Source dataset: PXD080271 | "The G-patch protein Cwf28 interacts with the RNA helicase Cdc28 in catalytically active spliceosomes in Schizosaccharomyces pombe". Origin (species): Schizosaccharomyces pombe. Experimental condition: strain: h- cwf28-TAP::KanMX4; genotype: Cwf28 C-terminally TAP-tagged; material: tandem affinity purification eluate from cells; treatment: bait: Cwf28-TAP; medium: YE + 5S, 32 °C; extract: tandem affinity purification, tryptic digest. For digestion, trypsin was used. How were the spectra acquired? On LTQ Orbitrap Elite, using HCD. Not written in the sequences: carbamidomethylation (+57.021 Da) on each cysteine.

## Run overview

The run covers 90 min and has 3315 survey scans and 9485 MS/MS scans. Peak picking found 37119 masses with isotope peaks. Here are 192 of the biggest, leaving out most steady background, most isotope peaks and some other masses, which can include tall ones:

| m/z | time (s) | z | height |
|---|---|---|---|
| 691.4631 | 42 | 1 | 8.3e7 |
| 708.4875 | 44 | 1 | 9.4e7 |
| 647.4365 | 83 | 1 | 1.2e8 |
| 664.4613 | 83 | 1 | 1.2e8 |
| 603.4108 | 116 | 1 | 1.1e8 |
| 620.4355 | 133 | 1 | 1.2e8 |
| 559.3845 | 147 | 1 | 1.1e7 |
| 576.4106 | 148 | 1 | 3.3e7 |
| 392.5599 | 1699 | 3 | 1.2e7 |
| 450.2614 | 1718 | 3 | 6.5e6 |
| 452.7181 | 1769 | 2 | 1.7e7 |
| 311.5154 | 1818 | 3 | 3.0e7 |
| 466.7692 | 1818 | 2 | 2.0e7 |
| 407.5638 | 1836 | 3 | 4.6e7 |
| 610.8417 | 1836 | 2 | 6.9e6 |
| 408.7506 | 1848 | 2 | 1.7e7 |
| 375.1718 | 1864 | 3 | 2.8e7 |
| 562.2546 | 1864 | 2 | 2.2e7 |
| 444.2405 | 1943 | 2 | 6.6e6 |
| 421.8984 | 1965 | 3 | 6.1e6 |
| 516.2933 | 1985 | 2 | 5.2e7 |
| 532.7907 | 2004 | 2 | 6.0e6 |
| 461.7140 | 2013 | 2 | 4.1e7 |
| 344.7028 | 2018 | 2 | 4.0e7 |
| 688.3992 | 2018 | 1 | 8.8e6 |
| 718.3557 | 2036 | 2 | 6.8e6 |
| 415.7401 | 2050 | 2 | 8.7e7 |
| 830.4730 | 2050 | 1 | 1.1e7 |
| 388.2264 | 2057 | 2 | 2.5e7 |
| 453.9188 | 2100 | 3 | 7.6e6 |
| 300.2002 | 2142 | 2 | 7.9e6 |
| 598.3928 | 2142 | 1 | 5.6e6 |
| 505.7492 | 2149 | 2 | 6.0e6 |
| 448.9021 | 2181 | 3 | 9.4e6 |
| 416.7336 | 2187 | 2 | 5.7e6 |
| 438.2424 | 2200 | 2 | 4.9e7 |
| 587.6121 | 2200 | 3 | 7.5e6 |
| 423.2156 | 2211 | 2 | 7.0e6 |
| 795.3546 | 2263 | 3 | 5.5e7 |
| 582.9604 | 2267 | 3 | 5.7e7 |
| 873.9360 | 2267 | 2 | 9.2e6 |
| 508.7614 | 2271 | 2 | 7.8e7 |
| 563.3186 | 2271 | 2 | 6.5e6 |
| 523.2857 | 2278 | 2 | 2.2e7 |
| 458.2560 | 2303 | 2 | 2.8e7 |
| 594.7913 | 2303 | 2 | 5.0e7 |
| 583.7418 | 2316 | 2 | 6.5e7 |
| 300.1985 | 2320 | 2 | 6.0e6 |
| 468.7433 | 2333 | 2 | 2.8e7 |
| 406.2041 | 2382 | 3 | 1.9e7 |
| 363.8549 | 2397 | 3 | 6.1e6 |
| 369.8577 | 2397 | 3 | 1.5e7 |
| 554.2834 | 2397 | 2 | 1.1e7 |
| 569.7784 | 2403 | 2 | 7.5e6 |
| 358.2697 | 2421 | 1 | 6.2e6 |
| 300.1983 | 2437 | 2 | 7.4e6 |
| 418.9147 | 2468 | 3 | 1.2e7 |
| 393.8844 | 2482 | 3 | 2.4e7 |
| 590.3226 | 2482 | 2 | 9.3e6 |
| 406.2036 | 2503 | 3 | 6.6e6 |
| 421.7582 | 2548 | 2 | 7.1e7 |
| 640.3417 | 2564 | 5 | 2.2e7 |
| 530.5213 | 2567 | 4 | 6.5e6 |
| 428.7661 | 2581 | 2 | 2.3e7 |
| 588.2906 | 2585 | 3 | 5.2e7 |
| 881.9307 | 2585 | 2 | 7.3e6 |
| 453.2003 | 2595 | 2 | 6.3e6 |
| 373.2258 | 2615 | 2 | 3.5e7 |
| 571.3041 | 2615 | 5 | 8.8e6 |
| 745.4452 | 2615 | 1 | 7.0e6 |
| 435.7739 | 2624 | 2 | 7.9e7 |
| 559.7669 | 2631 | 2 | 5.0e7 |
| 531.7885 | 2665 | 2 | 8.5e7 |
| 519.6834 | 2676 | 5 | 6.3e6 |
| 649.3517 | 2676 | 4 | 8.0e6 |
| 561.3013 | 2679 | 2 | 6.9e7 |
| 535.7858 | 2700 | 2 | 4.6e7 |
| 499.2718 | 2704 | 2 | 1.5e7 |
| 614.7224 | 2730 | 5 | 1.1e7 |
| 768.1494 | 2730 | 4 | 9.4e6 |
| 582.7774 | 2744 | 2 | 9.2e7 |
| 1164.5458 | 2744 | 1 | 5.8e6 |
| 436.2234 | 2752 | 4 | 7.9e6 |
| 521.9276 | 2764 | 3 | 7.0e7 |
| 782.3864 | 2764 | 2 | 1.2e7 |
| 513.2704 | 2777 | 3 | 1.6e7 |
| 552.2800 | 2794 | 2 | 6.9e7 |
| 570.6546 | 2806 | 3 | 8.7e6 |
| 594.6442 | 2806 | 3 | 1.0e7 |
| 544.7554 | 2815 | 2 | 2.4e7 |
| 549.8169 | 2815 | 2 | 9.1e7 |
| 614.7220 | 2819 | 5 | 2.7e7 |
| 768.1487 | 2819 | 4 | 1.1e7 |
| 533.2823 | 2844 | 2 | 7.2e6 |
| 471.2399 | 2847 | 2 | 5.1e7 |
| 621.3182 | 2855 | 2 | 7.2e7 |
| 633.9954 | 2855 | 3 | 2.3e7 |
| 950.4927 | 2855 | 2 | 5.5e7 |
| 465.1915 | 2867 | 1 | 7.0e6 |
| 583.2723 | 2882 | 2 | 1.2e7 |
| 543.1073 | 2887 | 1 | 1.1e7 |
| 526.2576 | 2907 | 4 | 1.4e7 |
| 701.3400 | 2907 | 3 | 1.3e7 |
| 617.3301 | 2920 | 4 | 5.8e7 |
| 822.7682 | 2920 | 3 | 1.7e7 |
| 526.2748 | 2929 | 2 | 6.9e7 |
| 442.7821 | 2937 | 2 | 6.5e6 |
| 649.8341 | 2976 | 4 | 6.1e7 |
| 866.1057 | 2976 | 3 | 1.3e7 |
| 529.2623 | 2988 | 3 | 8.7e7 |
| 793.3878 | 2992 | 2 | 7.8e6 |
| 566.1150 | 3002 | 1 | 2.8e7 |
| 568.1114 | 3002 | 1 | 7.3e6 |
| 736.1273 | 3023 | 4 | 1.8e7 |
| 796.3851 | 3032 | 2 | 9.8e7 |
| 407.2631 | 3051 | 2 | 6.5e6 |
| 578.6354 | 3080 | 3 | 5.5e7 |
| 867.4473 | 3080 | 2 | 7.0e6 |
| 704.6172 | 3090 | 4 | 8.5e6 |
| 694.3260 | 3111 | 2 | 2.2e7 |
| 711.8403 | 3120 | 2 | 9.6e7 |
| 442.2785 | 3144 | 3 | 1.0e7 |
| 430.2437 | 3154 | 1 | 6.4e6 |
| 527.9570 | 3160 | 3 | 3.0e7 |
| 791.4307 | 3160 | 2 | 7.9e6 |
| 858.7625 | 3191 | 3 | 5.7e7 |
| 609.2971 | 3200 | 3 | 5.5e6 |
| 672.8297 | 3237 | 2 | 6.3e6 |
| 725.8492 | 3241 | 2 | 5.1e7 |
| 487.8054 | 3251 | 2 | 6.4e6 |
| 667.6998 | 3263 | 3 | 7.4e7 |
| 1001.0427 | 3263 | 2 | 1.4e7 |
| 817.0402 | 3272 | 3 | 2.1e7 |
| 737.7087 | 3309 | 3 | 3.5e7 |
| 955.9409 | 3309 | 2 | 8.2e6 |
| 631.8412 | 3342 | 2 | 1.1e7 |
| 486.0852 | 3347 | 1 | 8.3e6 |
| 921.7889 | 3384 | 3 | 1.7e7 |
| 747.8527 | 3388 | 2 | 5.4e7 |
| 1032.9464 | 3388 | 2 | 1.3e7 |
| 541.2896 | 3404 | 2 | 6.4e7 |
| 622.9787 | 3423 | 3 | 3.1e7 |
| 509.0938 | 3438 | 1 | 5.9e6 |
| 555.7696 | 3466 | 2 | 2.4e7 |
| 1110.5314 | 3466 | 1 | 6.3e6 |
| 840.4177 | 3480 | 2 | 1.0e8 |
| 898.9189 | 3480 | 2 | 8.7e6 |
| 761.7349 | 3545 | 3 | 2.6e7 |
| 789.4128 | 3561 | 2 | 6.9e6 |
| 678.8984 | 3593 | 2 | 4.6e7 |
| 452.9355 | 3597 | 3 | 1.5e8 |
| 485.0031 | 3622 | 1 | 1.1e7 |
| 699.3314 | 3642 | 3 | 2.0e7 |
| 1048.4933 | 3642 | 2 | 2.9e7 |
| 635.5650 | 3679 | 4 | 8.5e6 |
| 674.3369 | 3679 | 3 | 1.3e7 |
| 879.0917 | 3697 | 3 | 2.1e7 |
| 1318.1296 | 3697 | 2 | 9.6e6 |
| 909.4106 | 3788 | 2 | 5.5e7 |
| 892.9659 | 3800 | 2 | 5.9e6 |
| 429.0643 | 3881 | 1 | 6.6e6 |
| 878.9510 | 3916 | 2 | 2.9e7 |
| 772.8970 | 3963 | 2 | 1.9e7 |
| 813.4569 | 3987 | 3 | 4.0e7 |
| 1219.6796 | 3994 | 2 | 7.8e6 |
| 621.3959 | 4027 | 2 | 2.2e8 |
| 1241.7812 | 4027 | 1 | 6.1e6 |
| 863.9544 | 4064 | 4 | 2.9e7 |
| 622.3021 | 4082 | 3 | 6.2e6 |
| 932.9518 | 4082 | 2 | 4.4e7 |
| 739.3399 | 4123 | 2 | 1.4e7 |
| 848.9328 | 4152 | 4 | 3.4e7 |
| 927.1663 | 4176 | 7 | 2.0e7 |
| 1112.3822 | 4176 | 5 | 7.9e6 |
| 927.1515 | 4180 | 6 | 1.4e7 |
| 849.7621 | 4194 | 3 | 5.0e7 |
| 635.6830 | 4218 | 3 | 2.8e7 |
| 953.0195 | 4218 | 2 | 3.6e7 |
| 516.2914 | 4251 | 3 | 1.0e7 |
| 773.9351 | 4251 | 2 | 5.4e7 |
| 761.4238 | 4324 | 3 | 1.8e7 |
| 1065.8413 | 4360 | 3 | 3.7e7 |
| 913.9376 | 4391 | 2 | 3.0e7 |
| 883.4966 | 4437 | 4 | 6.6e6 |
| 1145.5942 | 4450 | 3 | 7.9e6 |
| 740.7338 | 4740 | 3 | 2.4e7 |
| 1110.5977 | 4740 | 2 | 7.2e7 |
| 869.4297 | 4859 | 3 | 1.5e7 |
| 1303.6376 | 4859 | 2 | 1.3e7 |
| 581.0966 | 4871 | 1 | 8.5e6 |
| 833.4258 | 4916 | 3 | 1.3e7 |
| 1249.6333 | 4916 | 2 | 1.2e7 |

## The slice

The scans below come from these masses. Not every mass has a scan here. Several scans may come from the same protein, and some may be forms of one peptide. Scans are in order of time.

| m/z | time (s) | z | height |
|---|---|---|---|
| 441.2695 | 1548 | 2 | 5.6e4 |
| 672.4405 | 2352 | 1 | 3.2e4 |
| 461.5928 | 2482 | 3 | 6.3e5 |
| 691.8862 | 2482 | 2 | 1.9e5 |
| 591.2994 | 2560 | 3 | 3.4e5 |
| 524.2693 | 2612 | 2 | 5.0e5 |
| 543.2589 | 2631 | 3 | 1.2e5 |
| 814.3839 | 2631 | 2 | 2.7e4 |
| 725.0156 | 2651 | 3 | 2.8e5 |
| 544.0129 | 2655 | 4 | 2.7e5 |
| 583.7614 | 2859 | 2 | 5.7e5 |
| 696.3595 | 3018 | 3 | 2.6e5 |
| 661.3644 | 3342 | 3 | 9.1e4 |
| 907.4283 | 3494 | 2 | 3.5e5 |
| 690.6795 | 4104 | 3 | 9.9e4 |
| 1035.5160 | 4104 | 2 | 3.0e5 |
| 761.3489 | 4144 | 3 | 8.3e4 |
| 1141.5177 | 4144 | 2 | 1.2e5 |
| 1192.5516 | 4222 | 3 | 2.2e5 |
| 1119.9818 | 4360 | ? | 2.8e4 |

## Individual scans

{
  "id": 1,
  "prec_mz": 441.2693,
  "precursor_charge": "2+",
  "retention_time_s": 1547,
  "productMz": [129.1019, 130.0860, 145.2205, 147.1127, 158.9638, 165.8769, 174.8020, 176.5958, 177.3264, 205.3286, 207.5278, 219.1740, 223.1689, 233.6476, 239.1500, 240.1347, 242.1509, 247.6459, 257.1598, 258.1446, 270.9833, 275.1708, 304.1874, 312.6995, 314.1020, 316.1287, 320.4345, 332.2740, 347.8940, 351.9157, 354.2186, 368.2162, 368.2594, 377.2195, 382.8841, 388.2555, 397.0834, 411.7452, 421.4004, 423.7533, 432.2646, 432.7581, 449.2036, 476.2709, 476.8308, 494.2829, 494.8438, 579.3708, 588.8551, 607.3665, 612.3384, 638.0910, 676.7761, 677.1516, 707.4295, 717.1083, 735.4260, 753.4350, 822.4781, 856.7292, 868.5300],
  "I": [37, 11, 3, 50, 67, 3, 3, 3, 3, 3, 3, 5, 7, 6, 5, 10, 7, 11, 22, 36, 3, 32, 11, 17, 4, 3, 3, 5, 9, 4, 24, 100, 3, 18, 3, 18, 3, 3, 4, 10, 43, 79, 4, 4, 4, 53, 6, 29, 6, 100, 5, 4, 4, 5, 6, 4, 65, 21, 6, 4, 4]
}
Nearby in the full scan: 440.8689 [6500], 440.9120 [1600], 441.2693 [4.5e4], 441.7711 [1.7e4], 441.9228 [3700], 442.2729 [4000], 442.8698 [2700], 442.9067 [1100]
Interpreted peaks: 147.1127 y1+ | 275.1708 y2+ | 388.2555 y3+ | 494.2829 b4+ | 247.6459 b4++ | 607.3665 b5+ | 304.1874 b5++ | 735.4260 b6+ | 368.2162 b6++ | 129.1019 y1-H2O+ | 130.0860 y1-NH3+ | 257.1598 y2-H2O+ | 258.1446 y2-NH3+ | 476.2709 b4-H2O+ | 579.3708 a5+ | 707.4295 a6+ | 432.2646 precursor-H2O++ | 432.7581 precursor-NH3++ | 242.1509 internal LQ
Hits:
1) RLSHLQK (medium)

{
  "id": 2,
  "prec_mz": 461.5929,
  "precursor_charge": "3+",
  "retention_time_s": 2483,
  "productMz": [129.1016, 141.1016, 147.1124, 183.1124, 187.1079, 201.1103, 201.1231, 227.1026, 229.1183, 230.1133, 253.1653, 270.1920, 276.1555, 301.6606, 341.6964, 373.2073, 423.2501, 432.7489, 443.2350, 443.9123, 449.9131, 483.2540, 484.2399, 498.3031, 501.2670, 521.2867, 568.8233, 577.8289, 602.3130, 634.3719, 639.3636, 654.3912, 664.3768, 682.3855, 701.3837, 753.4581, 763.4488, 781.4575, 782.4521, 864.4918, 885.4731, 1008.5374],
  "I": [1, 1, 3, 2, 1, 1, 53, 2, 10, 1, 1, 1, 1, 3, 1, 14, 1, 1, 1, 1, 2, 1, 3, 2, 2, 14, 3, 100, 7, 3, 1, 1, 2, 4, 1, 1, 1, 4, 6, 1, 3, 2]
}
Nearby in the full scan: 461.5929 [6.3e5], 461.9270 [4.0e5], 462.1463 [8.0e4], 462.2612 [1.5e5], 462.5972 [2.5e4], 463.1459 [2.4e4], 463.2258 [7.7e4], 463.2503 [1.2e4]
Interpreted peaks: 147.1124 y1+ | 276.1555 y2+ | 373.2073 y3+ | 187.1079 y3++ | 501.2670 y4+ | 602.3130 y5+ | 301.6606 y5++ | 701.3837 y6+ | 885.4731 y8+ | 443.2350 y8++ | 521.2867 y9++ | 577.8289 y10++ | 634.3719 y11++ | 423.2501 y11+++ | 229.1183 b2+ | 498.3031 b4+ | 682.3855 b6+ | 341.6964 b6++ | 781.4575 b7+ | 129.1016 y1-H2O+ | 483.2540 y4-H2O+ | 484.2399 y4-NH3+ | 568.8233 y10-H2O++ | 664.3768 b6-H2O+ | 763.4488 b7-H2O+ | 864.4918 b8-H2O+ | 432.7489 b8-H2O++ | 201.1231 a2+ | 654.3912 a6+ | 753.4581 a7+ | 227.1026 internal PE | 230.1133 internal TQ | 270.1920 internal IR
Hits:
1) DLIRPSVTQPEK (high)

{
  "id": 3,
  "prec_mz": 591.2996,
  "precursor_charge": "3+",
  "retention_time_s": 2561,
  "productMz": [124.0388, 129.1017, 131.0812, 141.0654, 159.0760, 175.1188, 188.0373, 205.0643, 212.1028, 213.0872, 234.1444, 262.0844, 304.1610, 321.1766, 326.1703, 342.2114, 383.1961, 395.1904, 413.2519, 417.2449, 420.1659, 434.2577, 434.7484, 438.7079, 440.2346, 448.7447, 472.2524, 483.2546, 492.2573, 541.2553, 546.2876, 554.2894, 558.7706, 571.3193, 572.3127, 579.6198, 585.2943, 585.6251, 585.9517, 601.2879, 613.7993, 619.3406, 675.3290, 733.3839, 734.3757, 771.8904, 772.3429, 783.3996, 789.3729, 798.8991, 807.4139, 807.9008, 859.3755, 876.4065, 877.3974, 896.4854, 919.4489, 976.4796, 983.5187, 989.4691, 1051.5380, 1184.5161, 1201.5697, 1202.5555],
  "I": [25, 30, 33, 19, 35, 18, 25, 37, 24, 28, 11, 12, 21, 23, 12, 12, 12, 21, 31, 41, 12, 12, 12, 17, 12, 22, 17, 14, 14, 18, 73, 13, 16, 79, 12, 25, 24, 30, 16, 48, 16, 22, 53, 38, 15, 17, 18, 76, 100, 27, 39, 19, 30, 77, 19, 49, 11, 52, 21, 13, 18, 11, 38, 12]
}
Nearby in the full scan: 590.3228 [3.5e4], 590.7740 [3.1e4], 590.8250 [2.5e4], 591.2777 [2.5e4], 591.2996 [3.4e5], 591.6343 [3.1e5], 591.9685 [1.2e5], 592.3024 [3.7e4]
Interpreted peaks: 175.1188 y1+ | 304.1610 y2+ | 417.2449 y3+ | 546.2876 y4+ | 675.3290 y5+ | 789.3729 y6+ | 395.1904 y6++ | 876.4065 y7+ | 438.7079 y7++ | 1201.5697 y10+ | 601.2879 y10++ | 771.8904 y13++ | 807.4139 y14++ | 159.0760 b2+ | 472.2524 b5+ | 571.3193 b6+ | 783.3996 b8+ | 896.4854 b9+ | 448.7447 b9++ | 983.5187 b10+ | 492.2573 b10++ | 613.7993 b12++ | 772.3429 y6-NH3+ | 859.3755 y7-NH3+ | 798.8991 y14-NH3++ | 141.0654 b2-H2O+ | 212.1028 b3-H2O+ | 554.2894 b6-NH3+ | 383.1961 b8-H2O++ | 440.2346 b9-NH3++ | 483.2546 b10-H2O++ | 131.0812 a2+ | 585.2943 precursor-H2O+++ | 585.6251 precursor-NH3+++ | 213.0872 internal PD | 326.1703 internal PDL | 342.2114 internal NKV | 413.2519 internal ANKV
Hits:
1) GTANKVPDLSNEEIER (high)

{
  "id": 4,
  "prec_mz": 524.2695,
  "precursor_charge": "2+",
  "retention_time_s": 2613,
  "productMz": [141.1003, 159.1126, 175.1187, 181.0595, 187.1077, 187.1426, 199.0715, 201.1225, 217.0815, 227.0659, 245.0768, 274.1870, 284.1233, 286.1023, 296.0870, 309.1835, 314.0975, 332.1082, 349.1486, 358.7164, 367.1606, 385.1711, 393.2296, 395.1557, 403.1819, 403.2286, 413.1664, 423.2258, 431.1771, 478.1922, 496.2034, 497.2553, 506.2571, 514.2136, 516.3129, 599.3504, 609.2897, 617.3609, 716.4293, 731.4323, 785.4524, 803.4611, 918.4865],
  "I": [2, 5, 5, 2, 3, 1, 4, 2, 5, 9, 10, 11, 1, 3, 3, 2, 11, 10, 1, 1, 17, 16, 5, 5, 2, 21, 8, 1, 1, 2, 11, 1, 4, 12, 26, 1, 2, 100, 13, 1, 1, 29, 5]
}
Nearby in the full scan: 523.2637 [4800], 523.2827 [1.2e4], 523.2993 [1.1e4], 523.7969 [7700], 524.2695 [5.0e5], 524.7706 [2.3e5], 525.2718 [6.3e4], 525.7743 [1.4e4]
Interpreted peaks: 175.1187 y1+ | 274.1870 y2+ | 403.2286 y3+ | 516.3129 y4+ | 617.3609 y5+ | 309.1835 y5++ | 716.4293 y6+ | 358.7164 y6++ | 803.4611 y7+ | 918.4865 y8+ | 245.0768 b2+ | 332.1082 b3+ | 431.1771 b4+ | 599.3504 y5-H2O+ | 785.4524 y7-H2O+ | 393.2296 y7-H2O++ | 227.0659 b2-H2O+ | 314.0975 b3-H2O+ | 413.1664 b4-H2O+ | 514.2136 b5-H2O+ | 217.0815 a2+ | 403.1819 a4+ | 159.1126 internal SV-CO | 187.1077 internal SV | 201.1225 internal VT
Hits:
1) EDSVTIEVR (high)

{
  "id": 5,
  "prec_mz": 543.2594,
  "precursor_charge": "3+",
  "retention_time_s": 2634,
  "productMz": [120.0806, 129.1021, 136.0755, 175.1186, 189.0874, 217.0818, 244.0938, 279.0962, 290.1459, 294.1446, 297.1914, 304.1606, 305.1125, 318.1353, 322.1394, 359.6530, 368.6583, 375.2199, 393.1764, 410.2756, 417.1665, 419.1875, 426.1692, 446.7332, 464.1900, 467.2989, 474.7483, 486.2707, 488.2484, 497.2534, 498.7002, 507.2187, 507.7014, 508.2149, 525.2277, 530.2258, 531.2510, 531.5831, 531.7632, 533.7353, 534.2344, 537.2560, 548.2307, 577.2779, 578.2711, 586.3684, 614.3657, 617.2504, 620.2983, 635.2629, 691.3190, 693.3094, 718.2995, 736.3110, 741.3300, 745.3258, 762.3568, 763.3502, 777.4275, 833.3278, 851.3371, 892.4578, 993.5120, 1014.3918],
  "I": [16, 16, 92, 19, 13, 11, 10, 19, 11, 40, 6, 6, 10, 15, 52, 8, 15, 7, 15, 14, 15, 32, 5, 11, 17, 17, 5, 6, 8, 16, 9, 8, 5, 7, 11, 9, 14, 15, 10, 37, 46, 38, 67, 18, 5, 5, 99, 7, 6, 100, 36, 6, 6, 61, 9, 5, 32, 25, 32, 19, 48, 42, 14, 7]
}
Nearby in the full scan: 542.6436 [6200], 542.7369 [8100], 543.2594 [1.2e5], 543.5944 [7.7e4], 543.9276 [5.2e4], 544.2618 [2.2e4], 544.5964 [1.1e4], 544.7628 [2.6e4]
Interpreted peaks: 175.1186 y1+ | 290.1459 y2+ | 419.1875 y3+ | 548.2307 y4+ | 635.2629 y5+ | 318.1353 y5++ | 736.3110 y6+ | 368.6583 y6++ | 851.3371 y7+ | 426.1692 y7++ | 1014.3918 y8+ | 507.7014 y8++ | 297.1914 b3+ | 410.2756 b4+ | 467.2989 b5+ | 614.3657 b6+ | 777.4275 b7+ | 892.4578 b8+ | 446.7332 b8++ | 993.5120 b9+ | 497.2534 b9++ | 530.2258 y4-H2O+ | 617.2504 y5-H2O+ | 718.2995 y6-H2O+ | 359.6530 y6-H2O++ | 833.3278 y7-H2O+ | 417.1665 y7-H2O++ | 498.7002 y8-H2O++ | 741.3300 y13-H2O++ | 488.2484 b9-H2O++ | 531.7632 b10-H2O++ | 586.3684 a6+ | 537.2560 precursor-H2O+++ | 189.0874 internal TS | 217.0818 internal DT | 279.0962 internal YD | 486.2707 internal PAIGF | 120.0806 imm. F | 136.0755 imm. Y
Hits:
1) KPAIGFYDTSEEDR (high)

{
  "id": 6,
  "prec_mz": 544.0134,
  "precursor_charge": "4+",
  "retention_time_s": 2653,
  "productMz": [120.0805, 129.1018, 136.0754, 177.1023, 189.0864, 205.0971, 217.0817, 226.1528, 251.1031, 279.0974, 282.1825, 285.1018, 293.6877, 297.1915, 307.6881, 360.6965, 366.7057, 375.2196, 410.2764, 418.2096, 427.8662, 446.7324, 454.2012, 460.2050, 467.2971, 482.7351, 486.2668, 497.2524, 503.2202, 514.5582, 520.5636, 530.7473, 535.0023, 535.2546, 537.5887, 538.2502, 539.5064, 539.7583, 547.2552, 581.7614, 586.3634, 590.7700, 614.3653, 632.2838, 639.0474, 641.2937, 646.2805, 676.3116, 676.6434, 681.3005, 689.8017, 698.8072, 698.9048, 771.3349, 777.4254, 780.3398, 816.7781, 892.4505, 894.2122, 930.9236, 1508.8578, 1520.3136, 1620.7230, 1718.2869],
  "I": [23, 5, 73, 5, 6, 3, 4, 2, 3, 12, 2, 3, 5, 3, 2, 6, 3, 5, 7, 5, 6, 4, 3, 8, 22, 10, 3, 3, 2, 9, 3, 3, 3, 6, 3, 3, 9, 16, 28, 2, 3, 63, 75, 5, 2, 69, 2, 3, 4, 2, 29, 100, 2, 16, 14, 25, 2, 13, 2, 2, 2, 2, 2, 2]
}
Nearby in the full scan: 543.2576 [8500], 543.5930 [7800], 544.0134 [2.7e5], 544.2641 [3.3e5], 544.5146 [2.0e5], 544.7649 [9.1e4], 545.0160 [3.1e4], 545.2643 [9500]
Compared with scan 5, this peptide measures about 545.27 Da heavier. Shared peaks include scan 5's b3+, b4+, b5+, b6+, b7+, b8+, b8++ and b9++. Shifted by that mass, divided by the ion's charge: scan 5's y5++ to 590.7700 (y9++ here), y6++ to 641.2937 (y10++ here), y7++ to 698.8072 (y11++ here), y8++ to 780.3398 (y12++ here).
Interpreted peaks: 360.6965 y5++ | 418.2096 y6++ | 482.7351 y7++ | 547.2552 y8++ | 590.7700 y9++ | 641.2937 y10++ | 427.8662 y10+++ | 698.8072 y11++ | 780.3398 y12++ | 520.5636 y12+++ | 226.1528 b2+ | 297.1915 b3+ | 410.2764 b4+ | 467.2971 b5+ | 614.3653 b6+ | 307.6881 b6++ | 777.4254 b7+ | 892.4505 b8+ | 446.7324 b8++ | 497.2524 b9++ | 538.2502 y8-H2O++ | 581.7614 y9-H2O++ | 632.2838 y10-H2O++ | 689.8017 y11-H2O++ | 771.3349 y12-H2O++ | 539.5064 precursor-H2O++++ | 539.7583 precursor-NH3++++ | 177.1023 internal GF-CO | 189.0864 internal TS | 205.0971 internal GF | 217.0817 internal DT | 251.1031 internal YD-CO | 279.0974 internal YD | 282.1825 internal PAI | 486.2668 internal PAIGF | 120.0805 imm. F | 136.0754 imm. Y
Hits:
1) KPAIGFYDTSEEDRQNFR (high)

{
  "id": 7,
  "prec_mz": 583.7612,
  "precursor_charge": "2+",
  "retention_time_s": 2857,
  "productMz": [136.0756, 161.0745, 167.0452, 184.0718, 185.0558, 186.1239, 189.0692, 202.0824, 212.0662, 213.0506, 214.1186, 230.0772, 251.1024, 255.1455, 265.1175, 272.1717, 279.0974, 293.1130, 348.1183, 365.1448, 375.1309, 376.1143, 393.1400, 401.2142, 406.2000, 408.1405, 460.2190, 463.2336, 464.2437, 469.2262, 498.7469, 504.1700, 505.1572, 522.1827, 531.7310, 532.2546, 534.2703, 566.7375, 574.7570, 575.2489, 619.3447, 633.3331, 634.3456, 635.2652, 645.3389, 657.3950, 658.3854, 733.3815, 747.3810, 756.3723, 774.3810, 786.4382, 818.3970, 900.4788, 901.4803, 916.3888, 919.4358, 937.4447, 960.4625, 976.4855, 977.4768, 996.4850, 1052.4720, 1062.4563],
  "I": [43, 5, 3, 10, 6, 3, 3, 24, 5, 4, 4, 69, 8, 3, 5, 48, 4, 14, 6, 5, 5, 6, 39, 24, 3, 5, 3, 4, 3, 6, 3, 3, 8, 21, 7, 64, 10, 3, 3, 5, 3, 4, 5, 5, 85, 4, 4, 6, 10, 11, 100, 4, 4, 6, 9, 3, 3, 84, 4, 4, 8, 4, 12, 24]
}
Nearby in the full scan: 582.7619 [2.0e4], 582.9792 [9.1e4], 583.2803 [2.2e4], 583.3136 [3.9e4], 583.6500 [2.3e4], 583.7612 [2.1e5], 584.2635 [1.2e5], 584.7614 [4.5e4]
Interpreted peaks: 272.1717 y2+ | 401.2142 y3+ | 532.2546 y4+ | 645.3389 y5+ | 774.3810 y6+ | 937.4447 y7+ | 469.2262 y7++ | 1052.4720 y8+ | 230.0772 b2+ | 393.1400 b3+ | 522.1827 b4+ | 635.2652 b5+ | 255.1455 y2-NH3+ | 756.3723 y6-H2O+ | 919.4358 y7-H2O+ | 460.2190 y7-H2O++ | 212.0662 b2-H2O+ | 213.0506 b2-NH3+ | 375.1309 b3-H2O+ | 376.1143 b3-NH3+ | 504.1700 b4-H2O+ | 505.1572 b4-NH3+ | 202.0824 a2+ | 365.1448 a3+ | 574.7570 precursor-H2O++ | 575.2489 precursor-NH3++ | 251.1024 internal DY-CO | 265.1175 internal YE-CO | 279.0974 internal DY | 293.1130 internal YE | 406.2000 internal YEL | 408.1405 internal DYE | 136.0756 imm. Y
Hits:
1) NDYELMEPR (high)

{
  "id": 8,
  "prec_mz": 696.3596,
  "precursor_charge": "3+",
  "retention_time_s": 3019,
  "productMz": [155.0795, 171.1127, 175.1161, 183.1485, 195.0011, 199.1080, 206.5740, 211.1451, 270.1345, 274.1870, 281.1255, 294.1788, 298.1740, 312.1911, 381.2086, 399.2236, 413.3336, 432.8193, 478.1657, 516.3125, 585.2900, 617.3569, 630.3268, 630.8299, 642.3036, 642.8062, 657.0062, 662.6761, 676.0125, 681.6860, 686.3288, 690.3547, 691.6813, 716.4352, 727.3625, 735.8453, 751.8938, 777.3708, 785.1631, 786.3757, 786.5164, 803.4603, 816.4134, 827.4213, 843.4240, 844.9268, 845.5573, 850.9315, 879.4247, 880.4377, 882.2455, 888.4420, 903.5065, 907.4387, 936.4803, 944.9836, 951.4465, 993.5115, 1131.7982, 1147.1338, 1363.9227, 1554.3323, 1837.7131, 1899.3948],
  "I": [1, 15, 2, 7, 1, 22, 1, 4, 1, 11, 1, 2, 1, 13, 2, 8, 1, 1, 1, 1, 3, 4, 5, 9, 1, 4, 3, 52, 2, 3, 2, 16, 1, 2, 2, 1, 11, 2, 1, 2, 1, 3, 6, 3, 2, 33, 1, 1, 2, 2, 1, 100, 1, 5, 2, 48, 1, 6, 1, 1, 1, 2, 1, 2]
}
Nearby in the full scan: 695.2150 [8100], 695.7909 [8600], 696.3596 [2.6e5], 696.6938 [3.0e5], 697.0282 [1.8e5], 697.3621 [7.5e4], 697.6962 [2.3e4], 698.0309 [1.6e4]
Against scan 4, this peptide measures about 1039.53 Da heavier. The peaks in common include scan 4's y1+, y2+, y4+, y5+, y6+ and y7+.
Interpreted peaks: 175.1161 y1+ | 274.1870 y2+ | 516.3125 y4+ | 617.3569 y5+ | 716.4352 y6+ | 803.4603 y7+ | 630.8299 y11++ | 751.8938 y13++ | 816.4134 y14++ | 844.9268 y15++ | 888.4420 y16++ | 944.9836 y17++ | 630.3268 y17+++ | 993.5115 y18++ | 662.6761 y18+++ | 199.1080 b2+ | 312.1911 b3+ | 399.2236 b4+ | 585.2900 b6+ | 827.4213 b8+ | 642.8062 b12++ | 686.3288 b13++ | 786.3757 b15++ | 907.4387 b17++ | 879.4247 y16-H2O++ | 936.4803 y17-NH3++ | 294.1788 b3-H2O+ | 381.2086 b4-H2O+ | 777.3708 b15-H2O++ | 171.1127 a2+ | 690.3547 precursor-H2O+++ | 183.1485 internal PI-CO | 211.1451 internal PI | 298.1740 internal PIS
Hits:
1) TPISGELEGREDSVTIEVR (high)

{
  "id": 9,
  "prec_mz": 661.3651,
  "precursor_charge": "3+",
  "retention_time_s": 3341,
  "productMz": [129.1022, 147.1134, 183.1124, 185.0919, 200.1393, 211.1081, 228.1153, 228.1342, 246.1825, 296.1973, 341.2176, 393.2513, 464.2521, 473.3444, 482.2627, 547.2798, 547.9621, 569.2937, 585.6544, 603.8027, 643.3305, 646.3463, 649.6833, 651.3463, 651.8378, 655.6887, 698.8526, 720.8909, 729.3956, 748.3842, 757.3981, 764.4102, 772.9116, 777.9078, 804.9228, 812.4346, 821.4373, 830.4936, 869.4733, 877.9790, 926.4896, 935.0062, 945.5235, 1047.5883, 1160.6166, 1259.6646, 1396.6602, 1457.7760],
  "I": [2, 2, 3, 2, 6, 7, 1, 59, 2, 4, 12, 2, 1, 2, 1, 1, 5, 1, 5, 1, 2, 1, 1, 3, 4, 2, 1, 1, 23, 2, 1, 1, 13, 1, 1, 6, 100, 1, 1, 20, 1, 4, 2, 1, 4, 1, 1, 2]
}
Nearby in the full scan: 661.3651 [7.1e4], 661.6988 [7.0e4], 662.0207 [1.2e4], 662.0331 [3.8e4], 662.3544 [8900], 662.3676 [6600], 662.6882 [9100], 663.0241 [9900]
Interpreted peaks: 147.1134 y1+ | 246.1825 y2+ | 473.3444 y4+ | 830.4936 y7+ | 945.5235 y8+ | 1160.6166 y10+ | 1457.7760 y13+ | 729.3956 y13++ | 772.9116 y14++ | 821.4373 y15++ | 547.9621 y15+++ | 877.9790 y16++ | 585.6544 y16+++ | 935.0062 y17++ | 228.1342 b2+ | 341.2176 b3+ | 129.1022 y1-H2O+ | 812.4346 y15-H2O++ | 869.4733 y16-NH3++ | 926.4896 y17-NH3++ | 211.1081 b2-NH3+ | 200.1393 a2+ | 655.6887 precursor-NH3+++ | 185.0919 internal PS | 482.2627 internal PSPTV | 569.2937 internal PSPTVS
Hits:
1) LNLPSPTVSQDELDKVVK (high)

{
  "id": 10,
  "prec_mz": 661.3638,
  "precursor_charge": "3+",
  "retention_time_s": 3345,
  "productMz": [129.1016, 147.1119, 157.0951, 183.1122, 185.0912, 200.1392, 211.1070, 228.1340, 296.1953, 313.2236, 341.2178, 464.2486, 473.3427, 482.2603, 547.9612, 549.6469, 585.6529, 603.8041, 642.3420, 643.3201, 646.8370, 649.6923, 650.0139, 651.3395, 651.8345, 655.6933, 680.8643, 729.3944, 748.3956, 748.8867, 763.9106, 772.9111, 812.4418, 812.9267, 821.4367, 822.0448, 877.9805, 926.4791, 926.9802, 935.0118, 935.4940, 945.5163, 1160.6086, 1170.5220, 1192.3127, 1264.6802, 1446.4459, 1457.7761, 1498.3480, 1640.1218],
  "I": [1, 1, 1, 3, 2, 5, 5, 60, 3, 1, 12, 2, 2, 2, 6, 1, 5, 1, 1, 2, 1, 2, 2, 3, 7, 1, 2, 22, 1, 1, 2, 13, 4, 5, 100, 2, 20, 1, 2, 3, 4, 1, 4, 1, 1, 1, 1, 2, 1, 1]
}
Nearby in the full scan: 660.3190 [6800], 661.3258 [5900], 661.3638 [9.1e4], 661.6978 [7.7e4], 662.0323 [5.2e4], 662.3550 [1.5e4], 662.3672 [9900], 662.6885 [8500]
The same precursor as scan 9 and at about the same time. Shared peaks include that scan's y13+, y13++, y14++, y15++, y15+++, y16++, y16+++ and y17++.
Interpreted peaks: 147.1119 y1+ | 473.3427 y4+ | 945.5163 y8+ | 1160.6086 y10+ | 680.8643 y12++ | 1457.7761 y13+ | 729.3944 y13++ | 772.9111 y14++ | 821.4367 y15++ | 547.9612 y15+++ | 877.9805 y16++ | 585.6529 y16+++ | 935.0118 y17++ | 228.1340 b2+ | 341.2178 b3+ | 129.1016 y1-H2O+ | 763.9106 y14-H2O++ | 812.4418 y15-H2O++ | 812.9267 y15-NH3++ | 926.4791 y17-NH3++ | 211.1070 b2-NH3+ | 200.1392 a2+ | 313.2236 a3+ | 655.6933 precursor-NH3+++ | 157.0951 internal PS-CO | 185.0912 internal PS | 482.2603 internal PSPTV | 926.9802 y17-NH3++ isotope
Hits:
1) LNLPSPTVSQDELDKVVK (high)

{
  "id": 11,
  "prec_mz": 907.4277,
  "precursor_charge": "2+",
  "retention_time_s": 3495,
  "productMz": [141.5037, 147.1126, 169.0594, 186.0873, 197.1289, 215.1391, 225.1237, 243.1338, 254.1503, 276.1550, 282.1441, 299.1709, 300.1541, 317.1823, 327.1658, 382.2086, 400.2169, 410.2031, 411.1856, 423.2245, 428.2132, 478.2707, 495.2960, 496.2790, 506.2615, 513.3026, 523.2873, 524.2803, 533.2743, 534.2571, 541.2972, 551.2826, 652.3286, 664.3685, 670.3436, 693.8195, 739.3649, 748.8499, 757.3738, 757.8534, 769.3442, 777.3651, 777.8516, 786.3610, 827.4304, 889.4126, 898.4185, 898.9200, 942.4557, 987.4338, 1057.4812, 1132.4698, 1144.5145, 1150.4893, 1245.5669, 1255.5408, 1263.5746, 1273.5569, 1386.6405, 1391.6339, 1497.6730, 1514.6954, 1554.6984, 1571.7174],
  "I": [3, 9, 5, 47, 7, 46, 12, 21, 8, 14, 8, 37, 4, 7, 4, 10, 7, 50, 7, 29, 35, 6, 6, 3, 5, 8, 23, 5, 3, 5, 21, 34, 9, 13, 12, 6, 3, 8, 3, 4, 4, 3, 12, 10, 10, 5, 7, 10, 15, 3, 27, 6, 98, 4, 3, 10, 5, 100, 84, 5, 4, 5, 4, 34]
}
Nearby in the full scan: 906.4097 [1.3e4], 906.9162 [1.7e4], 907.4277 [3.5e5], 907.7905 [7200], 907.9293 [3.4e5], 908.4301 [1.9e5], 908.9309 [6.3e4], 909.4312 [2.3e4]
Interpreted peaks: 147.1126 y1+ | 276.1550 y2+ | 423.2245 y3+ | 551.2826 y4+ | 664.3685 y5+ | 827.4304 y6+ | 942.4557 y7+ | 1057.4812 y8+ | 1144.5145 y9+ | 1273.5569 y10+ | 1386.6405 y11+ | 693.8195 y11++ | 1514.6954 y12+ | 757.8534 y12++ | 1571.7174 y13+ | 786.3610 y13++ | 243.1338 b2+ | 300.1541 b3+ | 428.2132 b4+ | 541.2972 b5+ | 670.3436 b6+ | 757.3738 b7+ | 987.4338 b9+ | 1150.4893 b10+ | 1263.5746 b11+ | 1391.6339 b12+ | 533.2743 y4-H2O+ | 534.2571 y4-NH3+ | 1255.5408 y10-H2O+ | 1497.6730 y12-NH3+ | 748.8499 y12-H2O++ | 1554.6984 y13-NH3+ | 777.3651 y13-H2O++ | 777.8516 y13-NH3++ | 225.1237 b2-H2O+ | 282.1441 b3-H2O+ | 410.2031 b4-H2O+ | 411.1856 b4-NH3+ | 523.2873 b5-H2O+ | 652.3286 b6-H2O+ | 739.3649 b7-H2O+ | 1132.4698 b10-H2O+ | 1245.5669 b11-H2O+ | 215.1391 a2+ | 400.2169 a4+ | 513.3026 a5+ | 898.4185 precursor-H2O++ | 898.9200 precursor-NH3++ | 186.0873 internal GQ | 299.1709 internal IGQ
Hits:
1) EIGQLESDDYIQFEK (high)

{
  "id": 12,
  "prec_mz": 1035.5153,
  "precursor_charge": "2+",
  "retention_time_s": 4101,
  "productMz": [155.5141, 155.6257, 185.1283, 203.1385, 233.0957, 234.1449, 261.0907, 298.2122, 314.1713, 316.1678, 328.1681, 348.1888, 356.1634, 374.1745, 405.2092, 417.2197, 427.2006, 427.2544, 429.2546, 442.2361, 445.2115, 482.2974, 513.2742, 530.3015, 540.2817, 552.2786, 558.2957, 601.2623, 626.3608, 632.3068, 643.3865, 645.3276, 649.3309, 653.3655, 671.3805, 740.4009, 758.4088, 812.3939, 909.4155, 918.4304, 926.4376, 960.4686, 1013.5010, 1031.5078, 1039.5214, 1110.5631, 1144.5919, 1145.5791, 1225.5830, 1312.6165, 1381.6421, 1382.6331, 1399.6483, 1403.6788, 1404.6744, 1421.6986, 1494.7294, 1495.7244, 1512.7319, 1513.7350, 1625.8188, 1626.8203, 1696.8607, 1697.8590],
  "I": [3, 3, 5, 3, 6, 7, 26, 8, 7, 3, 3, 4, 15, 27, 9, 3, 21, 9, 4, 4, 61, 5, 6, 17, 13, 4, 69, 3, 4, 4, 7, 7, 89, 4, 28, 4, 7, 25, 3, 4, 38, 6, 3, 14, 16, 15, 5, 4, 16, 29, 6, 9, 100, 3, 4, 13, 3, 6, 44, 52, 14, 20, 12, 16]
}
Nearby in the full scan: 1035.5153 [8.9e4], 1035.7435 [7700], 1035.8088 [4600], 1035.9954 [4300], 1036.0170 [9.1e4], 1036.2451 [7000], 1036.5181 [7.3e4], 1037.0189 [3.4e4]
Interpreted peaks: 234.1449 y2+ | 348.1888 y3+ | 405.2092 y4+ | 552.2786 y5+ | 649.3309 y6+ | 812.3939 y7+ | 926.4376 y8+ | 1039.5214 y9+ | 1110.5631 y10+ | 1225.5830 y11+ | 1312.6165 y12+ | 1399.6483 y13+ | 1512.7319 y14+ | 1625.8188 y15+ | 1696.8607 y16+ | 261.0907 b2+ | 374.1745 b3+ | 445.2115 b4+ | 558.2957 b5+ | 671.3805 b6+ | 758.4088 b7+ | 960.4686 b9+ | 1031.5078 b10+ | 1144.5919 b11+ | 1421.6986 b13+ | 632.3068 y6-NH3+ | 909.4155 y8-NH3+ | 1381.6421 y13-H2O+ | 1382.6331 y13-NH3+ | 1494.7294 y14-H2O+ | 356.1634 b3-H2O+ | 427.2006 b4-H2O+ | 540.2817 b5-H2O+ | 653.3655 b6-H2O+ | 740.4009 b7-H2O+ | 1013.5010 b10-H2O+ | 1403.6788 b13-H2O+ | 1404.6744 b13-NH3+ | 233.0957 a2+ | 417.2197 a4+ | 530.3015 a5+ | 643.3865 a6+ | 185.1283 internal IA | 298.2122 internal IAL | 316.1678 internal MIA | 429.2546 internal MIAL | 1513.7350 y14+ isotope | 1626.8203 y15+ isotope | 1697.8590 y16+ isotope
Hits:
1) EMIALISSDAINYPFGNSK (high)

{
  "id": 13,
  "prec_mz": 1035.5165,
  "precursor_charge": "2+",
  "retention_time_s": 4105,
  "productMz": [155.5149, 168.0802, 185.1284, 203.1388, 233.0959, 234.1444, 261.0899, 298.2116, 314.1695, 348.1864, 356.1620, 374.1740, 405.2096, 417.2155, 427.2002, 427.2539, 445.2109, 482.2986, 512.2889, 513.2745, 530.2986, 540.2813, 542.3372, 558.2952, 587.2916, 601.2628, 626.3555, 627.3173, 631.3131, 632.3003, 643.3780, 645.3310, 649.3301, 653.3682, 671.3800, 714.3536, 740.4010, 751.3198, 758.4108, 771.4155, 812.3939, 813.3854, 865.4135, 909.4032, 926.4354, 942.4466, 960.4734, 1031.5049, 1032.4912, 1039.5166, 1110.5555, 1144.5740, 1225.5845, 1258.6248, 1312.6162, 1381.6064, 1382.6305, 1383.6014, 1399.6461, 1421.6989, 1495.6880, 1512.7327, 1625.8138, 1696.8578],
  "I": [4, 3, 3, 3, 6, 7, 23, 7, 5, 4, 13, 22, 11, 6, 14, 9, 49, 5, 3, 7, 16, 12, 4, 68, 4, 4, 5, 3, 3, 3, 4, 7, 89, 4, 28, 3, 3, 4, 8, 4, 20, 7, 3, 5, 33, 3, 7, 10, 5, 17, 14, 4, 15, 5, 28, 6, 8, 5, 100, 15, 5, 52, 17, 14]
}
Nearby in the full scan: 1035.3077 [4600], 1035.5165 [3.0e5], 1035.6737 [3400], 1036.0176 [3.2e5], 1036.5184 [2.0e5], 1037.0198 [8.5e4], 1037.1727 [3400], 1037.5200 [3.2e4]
Same precursor as scan 12 and at about the same time. The peaks in common include scan 12's y9+, y10+, y11+, y12+, y13+, y14+, y15+ and y16+.
Interpreted peaks: 234.1444 y2+ | 348.1864 y3+ | 405.2096 y4+ | 649.3301 y6+ | 812.3939 y7+ | 926.4354 y8+ | 1039.5166 y9+ | 1110.5555 y10+ | 1225.5845 y11+ | 1312.6162 y12+ | 1399.6461 y13+ | 1512.7327 y14+ | 1625.8138 y15+ | 1696.8578 y16+ | 261.0899 b2+ | 374.1740 b3+ | 445.2109 b4+ | 558.2952 b5+ | 671.3800 b6+ | 758.4108 b7+ | 960.4734 b9+ | 1031.5049 b10+ | 1258.6248 b12+ | 1421.6989 b13+ | 631.3131 y6-H2O+ | 632.3003 y6-NH3+ | 909.4032 y8-NH3+ | 1382.6305 y13-NH3+ | 356.1620 b3-H2O+ | 427.2002 b4-H2O+ | 540.2813 b5-H2O+ | 653.3682 b6-H2O+ | 740.4010 b7-H2O+ | 233.0959 a2+ | 417.2155 a4+ | 530.2986 a5+ | 185.1284 internal IA | 298.2116 internal IAL
Hits:
1) EMIALISSDAINYPFGNSK (high)

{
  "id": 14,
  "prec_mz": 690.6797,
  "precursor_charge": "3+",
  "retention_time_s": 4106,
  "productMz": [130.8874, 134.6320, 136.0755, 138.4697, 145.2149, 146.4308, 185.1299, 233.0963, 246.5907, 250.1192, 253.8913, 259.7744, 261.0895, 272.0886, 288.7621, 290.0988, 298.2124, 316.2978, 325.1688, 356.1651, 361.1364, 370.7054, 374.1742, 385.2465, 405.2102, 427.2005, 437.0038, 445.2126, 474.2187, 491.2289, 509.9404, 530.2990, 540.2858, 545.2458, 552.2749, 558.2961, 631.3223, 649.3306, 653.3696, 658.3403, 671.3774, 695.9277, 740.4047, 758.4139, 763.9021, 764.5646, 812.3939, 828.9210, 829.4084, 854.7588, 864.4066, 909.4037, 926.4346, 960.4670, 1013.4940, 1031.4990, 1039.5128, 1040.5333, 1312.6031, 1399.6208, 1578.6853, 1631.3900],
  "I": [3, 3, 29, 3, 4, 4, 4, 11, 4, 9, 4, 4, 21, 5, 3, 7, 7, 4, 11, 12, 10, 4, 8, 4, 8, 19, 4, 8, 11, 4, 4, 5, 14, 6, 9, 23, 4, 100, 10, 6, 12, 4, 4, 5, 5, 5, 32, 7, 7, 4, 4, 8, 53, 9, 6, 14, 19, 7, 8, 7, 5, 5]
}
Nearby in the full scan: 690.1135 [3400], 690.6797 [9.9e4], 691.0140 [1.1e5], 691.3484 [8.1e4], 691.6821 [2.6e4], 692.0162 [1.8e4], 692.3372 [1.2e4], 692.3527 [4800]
The same neutral mass as scan 13, in a different charge state and at about the same time. The peaks in common include that scan's b9+, b10+, y4+, y6+, y7+, y8+, y9+ and y12+.
Interpreted peaks: 405.2102 y4+ | 552.2749 y5+ | 649.3306 y6+ | 325.1688 y6++ | 812.3939 y7+ | 926.4346 y8+ | 1039.5128 y9+ | 1312.6031 y12+ | 261.0895 b2+ | 374.1742 b3+ | 445.2126 b4+ | 558.2961 b5+ | 671.3774 b6+ | 758.4139 b7+ | 960.4670 b9+ | 1031.4990 b10+ | 631.3223 y6-H2O+ | 909.4037 y8-NH3+ | 356.1651 b3-H2O+ | 427.2005 b4-H2O+ | 540.2858 b5-H2O+ | 653.3696 b6-H2O+ | 740.4047 b7-H2O+ | 1013.4940 b10-H2O+ | 233.0963 a2+ | 530.2990 a5+ | 185.1299 internal IA | 272.0886 internal SSD-H2O | 290.0988 internal SSD | 298.2124 internal IAL | 361.1364 internal SSDA | 385.2465 internal ALIS | 136.0755 imm. Y
Hits:
1) EMIALISSDAINYPFGNSK (high)

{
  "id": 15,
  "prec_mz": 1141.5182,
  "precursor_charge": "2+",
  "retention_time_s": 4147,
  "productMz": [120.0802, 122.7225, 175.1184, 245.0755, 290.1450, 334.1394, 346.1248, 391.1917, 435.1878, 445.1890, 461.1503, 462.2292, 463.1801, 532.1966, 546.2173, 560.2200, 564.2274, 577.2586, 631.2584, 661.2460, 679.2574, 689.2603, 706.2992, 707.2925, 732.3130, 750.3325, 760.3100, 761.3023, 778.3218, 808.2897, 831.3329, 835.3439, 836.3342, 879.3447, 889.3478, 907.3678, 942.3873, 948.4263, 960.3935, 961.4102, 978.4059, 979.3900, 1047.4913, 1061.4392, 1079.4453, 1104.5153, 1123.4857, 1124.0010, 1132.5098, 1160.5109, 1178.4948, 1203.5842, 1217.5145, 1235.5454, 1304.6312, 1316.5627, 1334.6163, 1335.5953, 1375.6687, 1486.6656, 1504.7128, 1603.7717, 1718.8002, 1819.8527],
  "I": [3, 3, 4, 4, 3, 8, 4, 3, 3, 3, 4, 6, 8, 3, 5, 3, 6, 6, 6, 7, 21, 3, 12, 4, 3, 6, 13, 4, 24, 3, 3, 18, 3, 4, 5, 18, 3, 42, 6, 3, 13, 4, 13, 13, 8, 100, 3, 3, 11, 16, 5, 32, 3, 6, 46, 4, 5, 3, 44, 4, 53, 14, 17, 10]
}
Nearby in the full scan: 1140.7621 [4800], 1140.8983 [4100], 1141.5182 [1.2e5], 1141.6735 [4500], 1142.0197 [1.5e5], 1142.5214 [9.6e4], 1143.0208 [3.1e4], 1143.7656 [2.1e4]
Interpreted peaks: 175.1184 y1+ | 290.1450 y2+ | 391.1917 y3+ | 462.2292 y4+ | 577.2586 y5+ | 706.2992 y6+ | 835.3439 y7+ | 948.4263 y8+ | 1047.4913 y9+ | 1104.5153 y10+ | 1203.5842 y11+ | 1304.6312 y12+ | 1375.6687 y13+ | 1504.7128 y14+ | 1603.7717 y15+ | 1718.8002 y16+ | 1819.8527 y17+ | 334.1394 b3+ | 463.1801 b4+ | 564.2274 b5+ | 679.2574 b6+ | 778.3218 b7+ | 907.3678 b8+ | 978.4059 b9+ | 1079.4453 b10+ | 1235.5454 b12+ | 1334.6163 b13+ | 546.2173 b5-H2O+ | 661.2460 b6-H2O+ | 760.3100 b7-H2O+ | 889.3478 b8-H2O+ | 960.3935 b9-H2O+ | 1061.4392 b10-H2O+ | 1160.5109 b11-H2O+ | 1217.5145 b12-H2O+ | 435.1878 a4+ | 750.3325 a7+ | 1132.5098 precursor-H2O++ | 245.0755 internal DE | 346.1248 internal DET | 445.1890 internal ETDV | 461.1503 internal DETD | 120.0802 imm. F
Hits:
1) FADETDVEATVGVLEEDATDR (high)

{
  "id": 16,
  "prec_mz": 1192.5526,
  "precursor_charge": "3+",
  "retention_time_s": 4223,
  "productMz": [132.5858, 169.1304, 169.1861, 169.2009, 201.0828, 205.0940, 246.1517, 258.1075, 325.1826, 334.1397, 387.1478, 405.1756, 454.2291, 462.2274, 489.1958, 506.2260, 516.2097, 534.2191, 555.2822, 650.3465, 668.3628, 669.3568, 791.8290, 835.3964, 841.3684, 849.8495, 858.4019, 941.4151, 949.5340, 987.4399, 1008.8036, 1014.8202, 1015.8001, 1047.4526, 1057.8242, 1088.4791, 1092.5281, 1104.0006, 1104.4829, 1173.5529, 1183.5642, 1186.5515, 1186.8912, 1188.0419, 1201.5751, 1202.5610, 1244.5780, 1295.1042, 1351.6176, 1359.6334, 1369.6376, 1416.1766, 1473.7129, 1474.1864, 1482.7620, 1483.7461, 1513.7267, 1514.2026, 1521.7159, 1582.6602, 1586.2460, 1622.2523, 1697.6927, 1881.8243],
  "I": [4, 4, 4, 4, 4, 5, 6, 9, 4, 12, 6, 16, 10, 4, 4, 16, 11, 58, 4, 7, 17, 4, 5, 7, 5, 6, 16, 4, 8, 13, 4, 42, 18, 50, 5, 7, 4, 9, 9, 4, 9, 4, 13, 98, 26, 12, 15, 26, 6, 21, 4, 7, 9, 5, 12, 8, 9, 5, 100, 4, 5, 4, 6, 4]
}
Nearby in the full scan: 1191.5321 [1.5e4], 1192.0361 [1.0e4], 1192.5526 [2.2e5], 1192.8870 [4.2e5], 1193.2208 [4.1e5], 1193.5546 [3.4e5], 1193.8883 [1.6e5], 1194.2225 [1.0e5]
Interpreted peaks: 246.1517 y2+ | 462.2274 y4+ | 835.3964 y7+ | 1092.5281 y9+ | 1582.6602 y13+ | 791.8290 y13++ | 1697.6927 y14+ | 1881.8243 y16+ | 941.4151 y16++ | 1047.4526 y18++ | 1104.0006 y19++ | 1188.0419 y21++ | 1244.5780 y22++ | 1295.1042 y23++ | 1359.6334 y24++ | 1416.1766 y25++ | 1521.7159 y27++ | 1586.2460 y28++ | 205.0940 b2+ | 334.1397 b3+ | 405.1756 b4+ | 534.2191 b5+ | 858.4019 b8+ | 987.4399 b9+ | 1088.4791 b10+ | 1201.5751 b11+ | 1369.6376 b13+ | 1482.7620 b14+ | 516.2097 b5-H2O+ | 841.3684 b8-NH3+ | 1183.5642 b11-H2O+ | 506.2260 a5+ | 1186.5515 precursor-H2O+++ | 1186.8912 precursor-NH3+++ | 258.1075 internal GEA | 387.1478 internal GEAE | 454.2291 internal EPNL | 668.3628 internal PNLETL
Hits:
1) FGEAEPNLETLPALPDAIDMDEDEKEMLSEAR (high)

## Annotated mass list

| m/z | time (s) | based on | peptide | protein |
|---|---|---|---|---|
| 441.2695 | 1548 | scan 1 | RLSHLQK (uncertain) | cdc5, if the peptide is right |
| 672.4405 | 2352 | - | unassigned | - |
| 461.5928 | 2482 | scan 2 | DLIRPSVTQPEK | cdc5 |
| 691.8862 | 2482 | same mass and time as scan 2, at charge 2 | DLIRPSVTQPEK | cdc5 |
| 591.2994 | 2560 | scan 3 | GTANKVPDLSNEEIER | cdc5 |
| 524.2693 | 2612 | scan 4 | EDSVTIEVR | cdc5 |
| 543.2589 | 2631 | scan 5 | KPAIGFYDTSEEDR | cdc5 |
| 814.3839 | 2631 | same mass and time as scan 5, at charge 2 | KPAIGFYDTSEEDR | cdc5 |
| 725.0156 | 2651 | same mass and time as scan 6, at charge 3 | KPAIGFYDTSEEDRQNFR | cdc5 |
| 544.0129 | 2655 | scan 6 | KPAIGFYDTSEEDRQNFR | cdc5 |
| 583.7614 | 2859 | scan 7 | NDYELMEPR | cdc5 |
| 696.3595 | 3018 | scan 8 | TPISGELEGREDSVTIEVR | cdc5 |
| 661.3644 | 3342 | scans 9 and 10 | LNLPSPTVSQDELDKVVK | cdc5 |
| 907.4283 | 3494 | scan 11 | EIGQLESDDYIQFEK | cdc5 |
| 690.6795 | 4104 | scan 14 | EMIALISSDAINYPFGNSK | cdc5 |
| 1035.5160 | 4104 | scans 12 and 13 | EMIALISSDAINYPFGNSK | cdc5 |
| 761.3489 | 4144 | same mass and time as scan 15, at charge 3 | FADETDVEATVGVLEEDATDR | cdc5 |
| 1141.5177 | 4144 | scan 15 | FADETDVEATVGVLEEDATDR | cdc5 |
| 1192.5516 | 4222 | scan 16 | FGEAEPNLETLPALPDAIDMDEDEKEMLSEAR | cdc5 |
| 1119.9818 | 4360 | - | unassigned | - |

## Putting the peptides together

- Scans 2, 3, 4, 5, 6, 7, 8, 9, 10, 11, 12, 13, 14, 15 and 16: 12 peptides of Pre-mRNA-splicing factor cdc5 (cdc5, P39964). These scans cover residues 136-167, 230-247, 312-329, 368-386, 479-508, 534-545, 563-581, 584-599 and 607-621 of its 757 residues. Scan 1 may belong here too.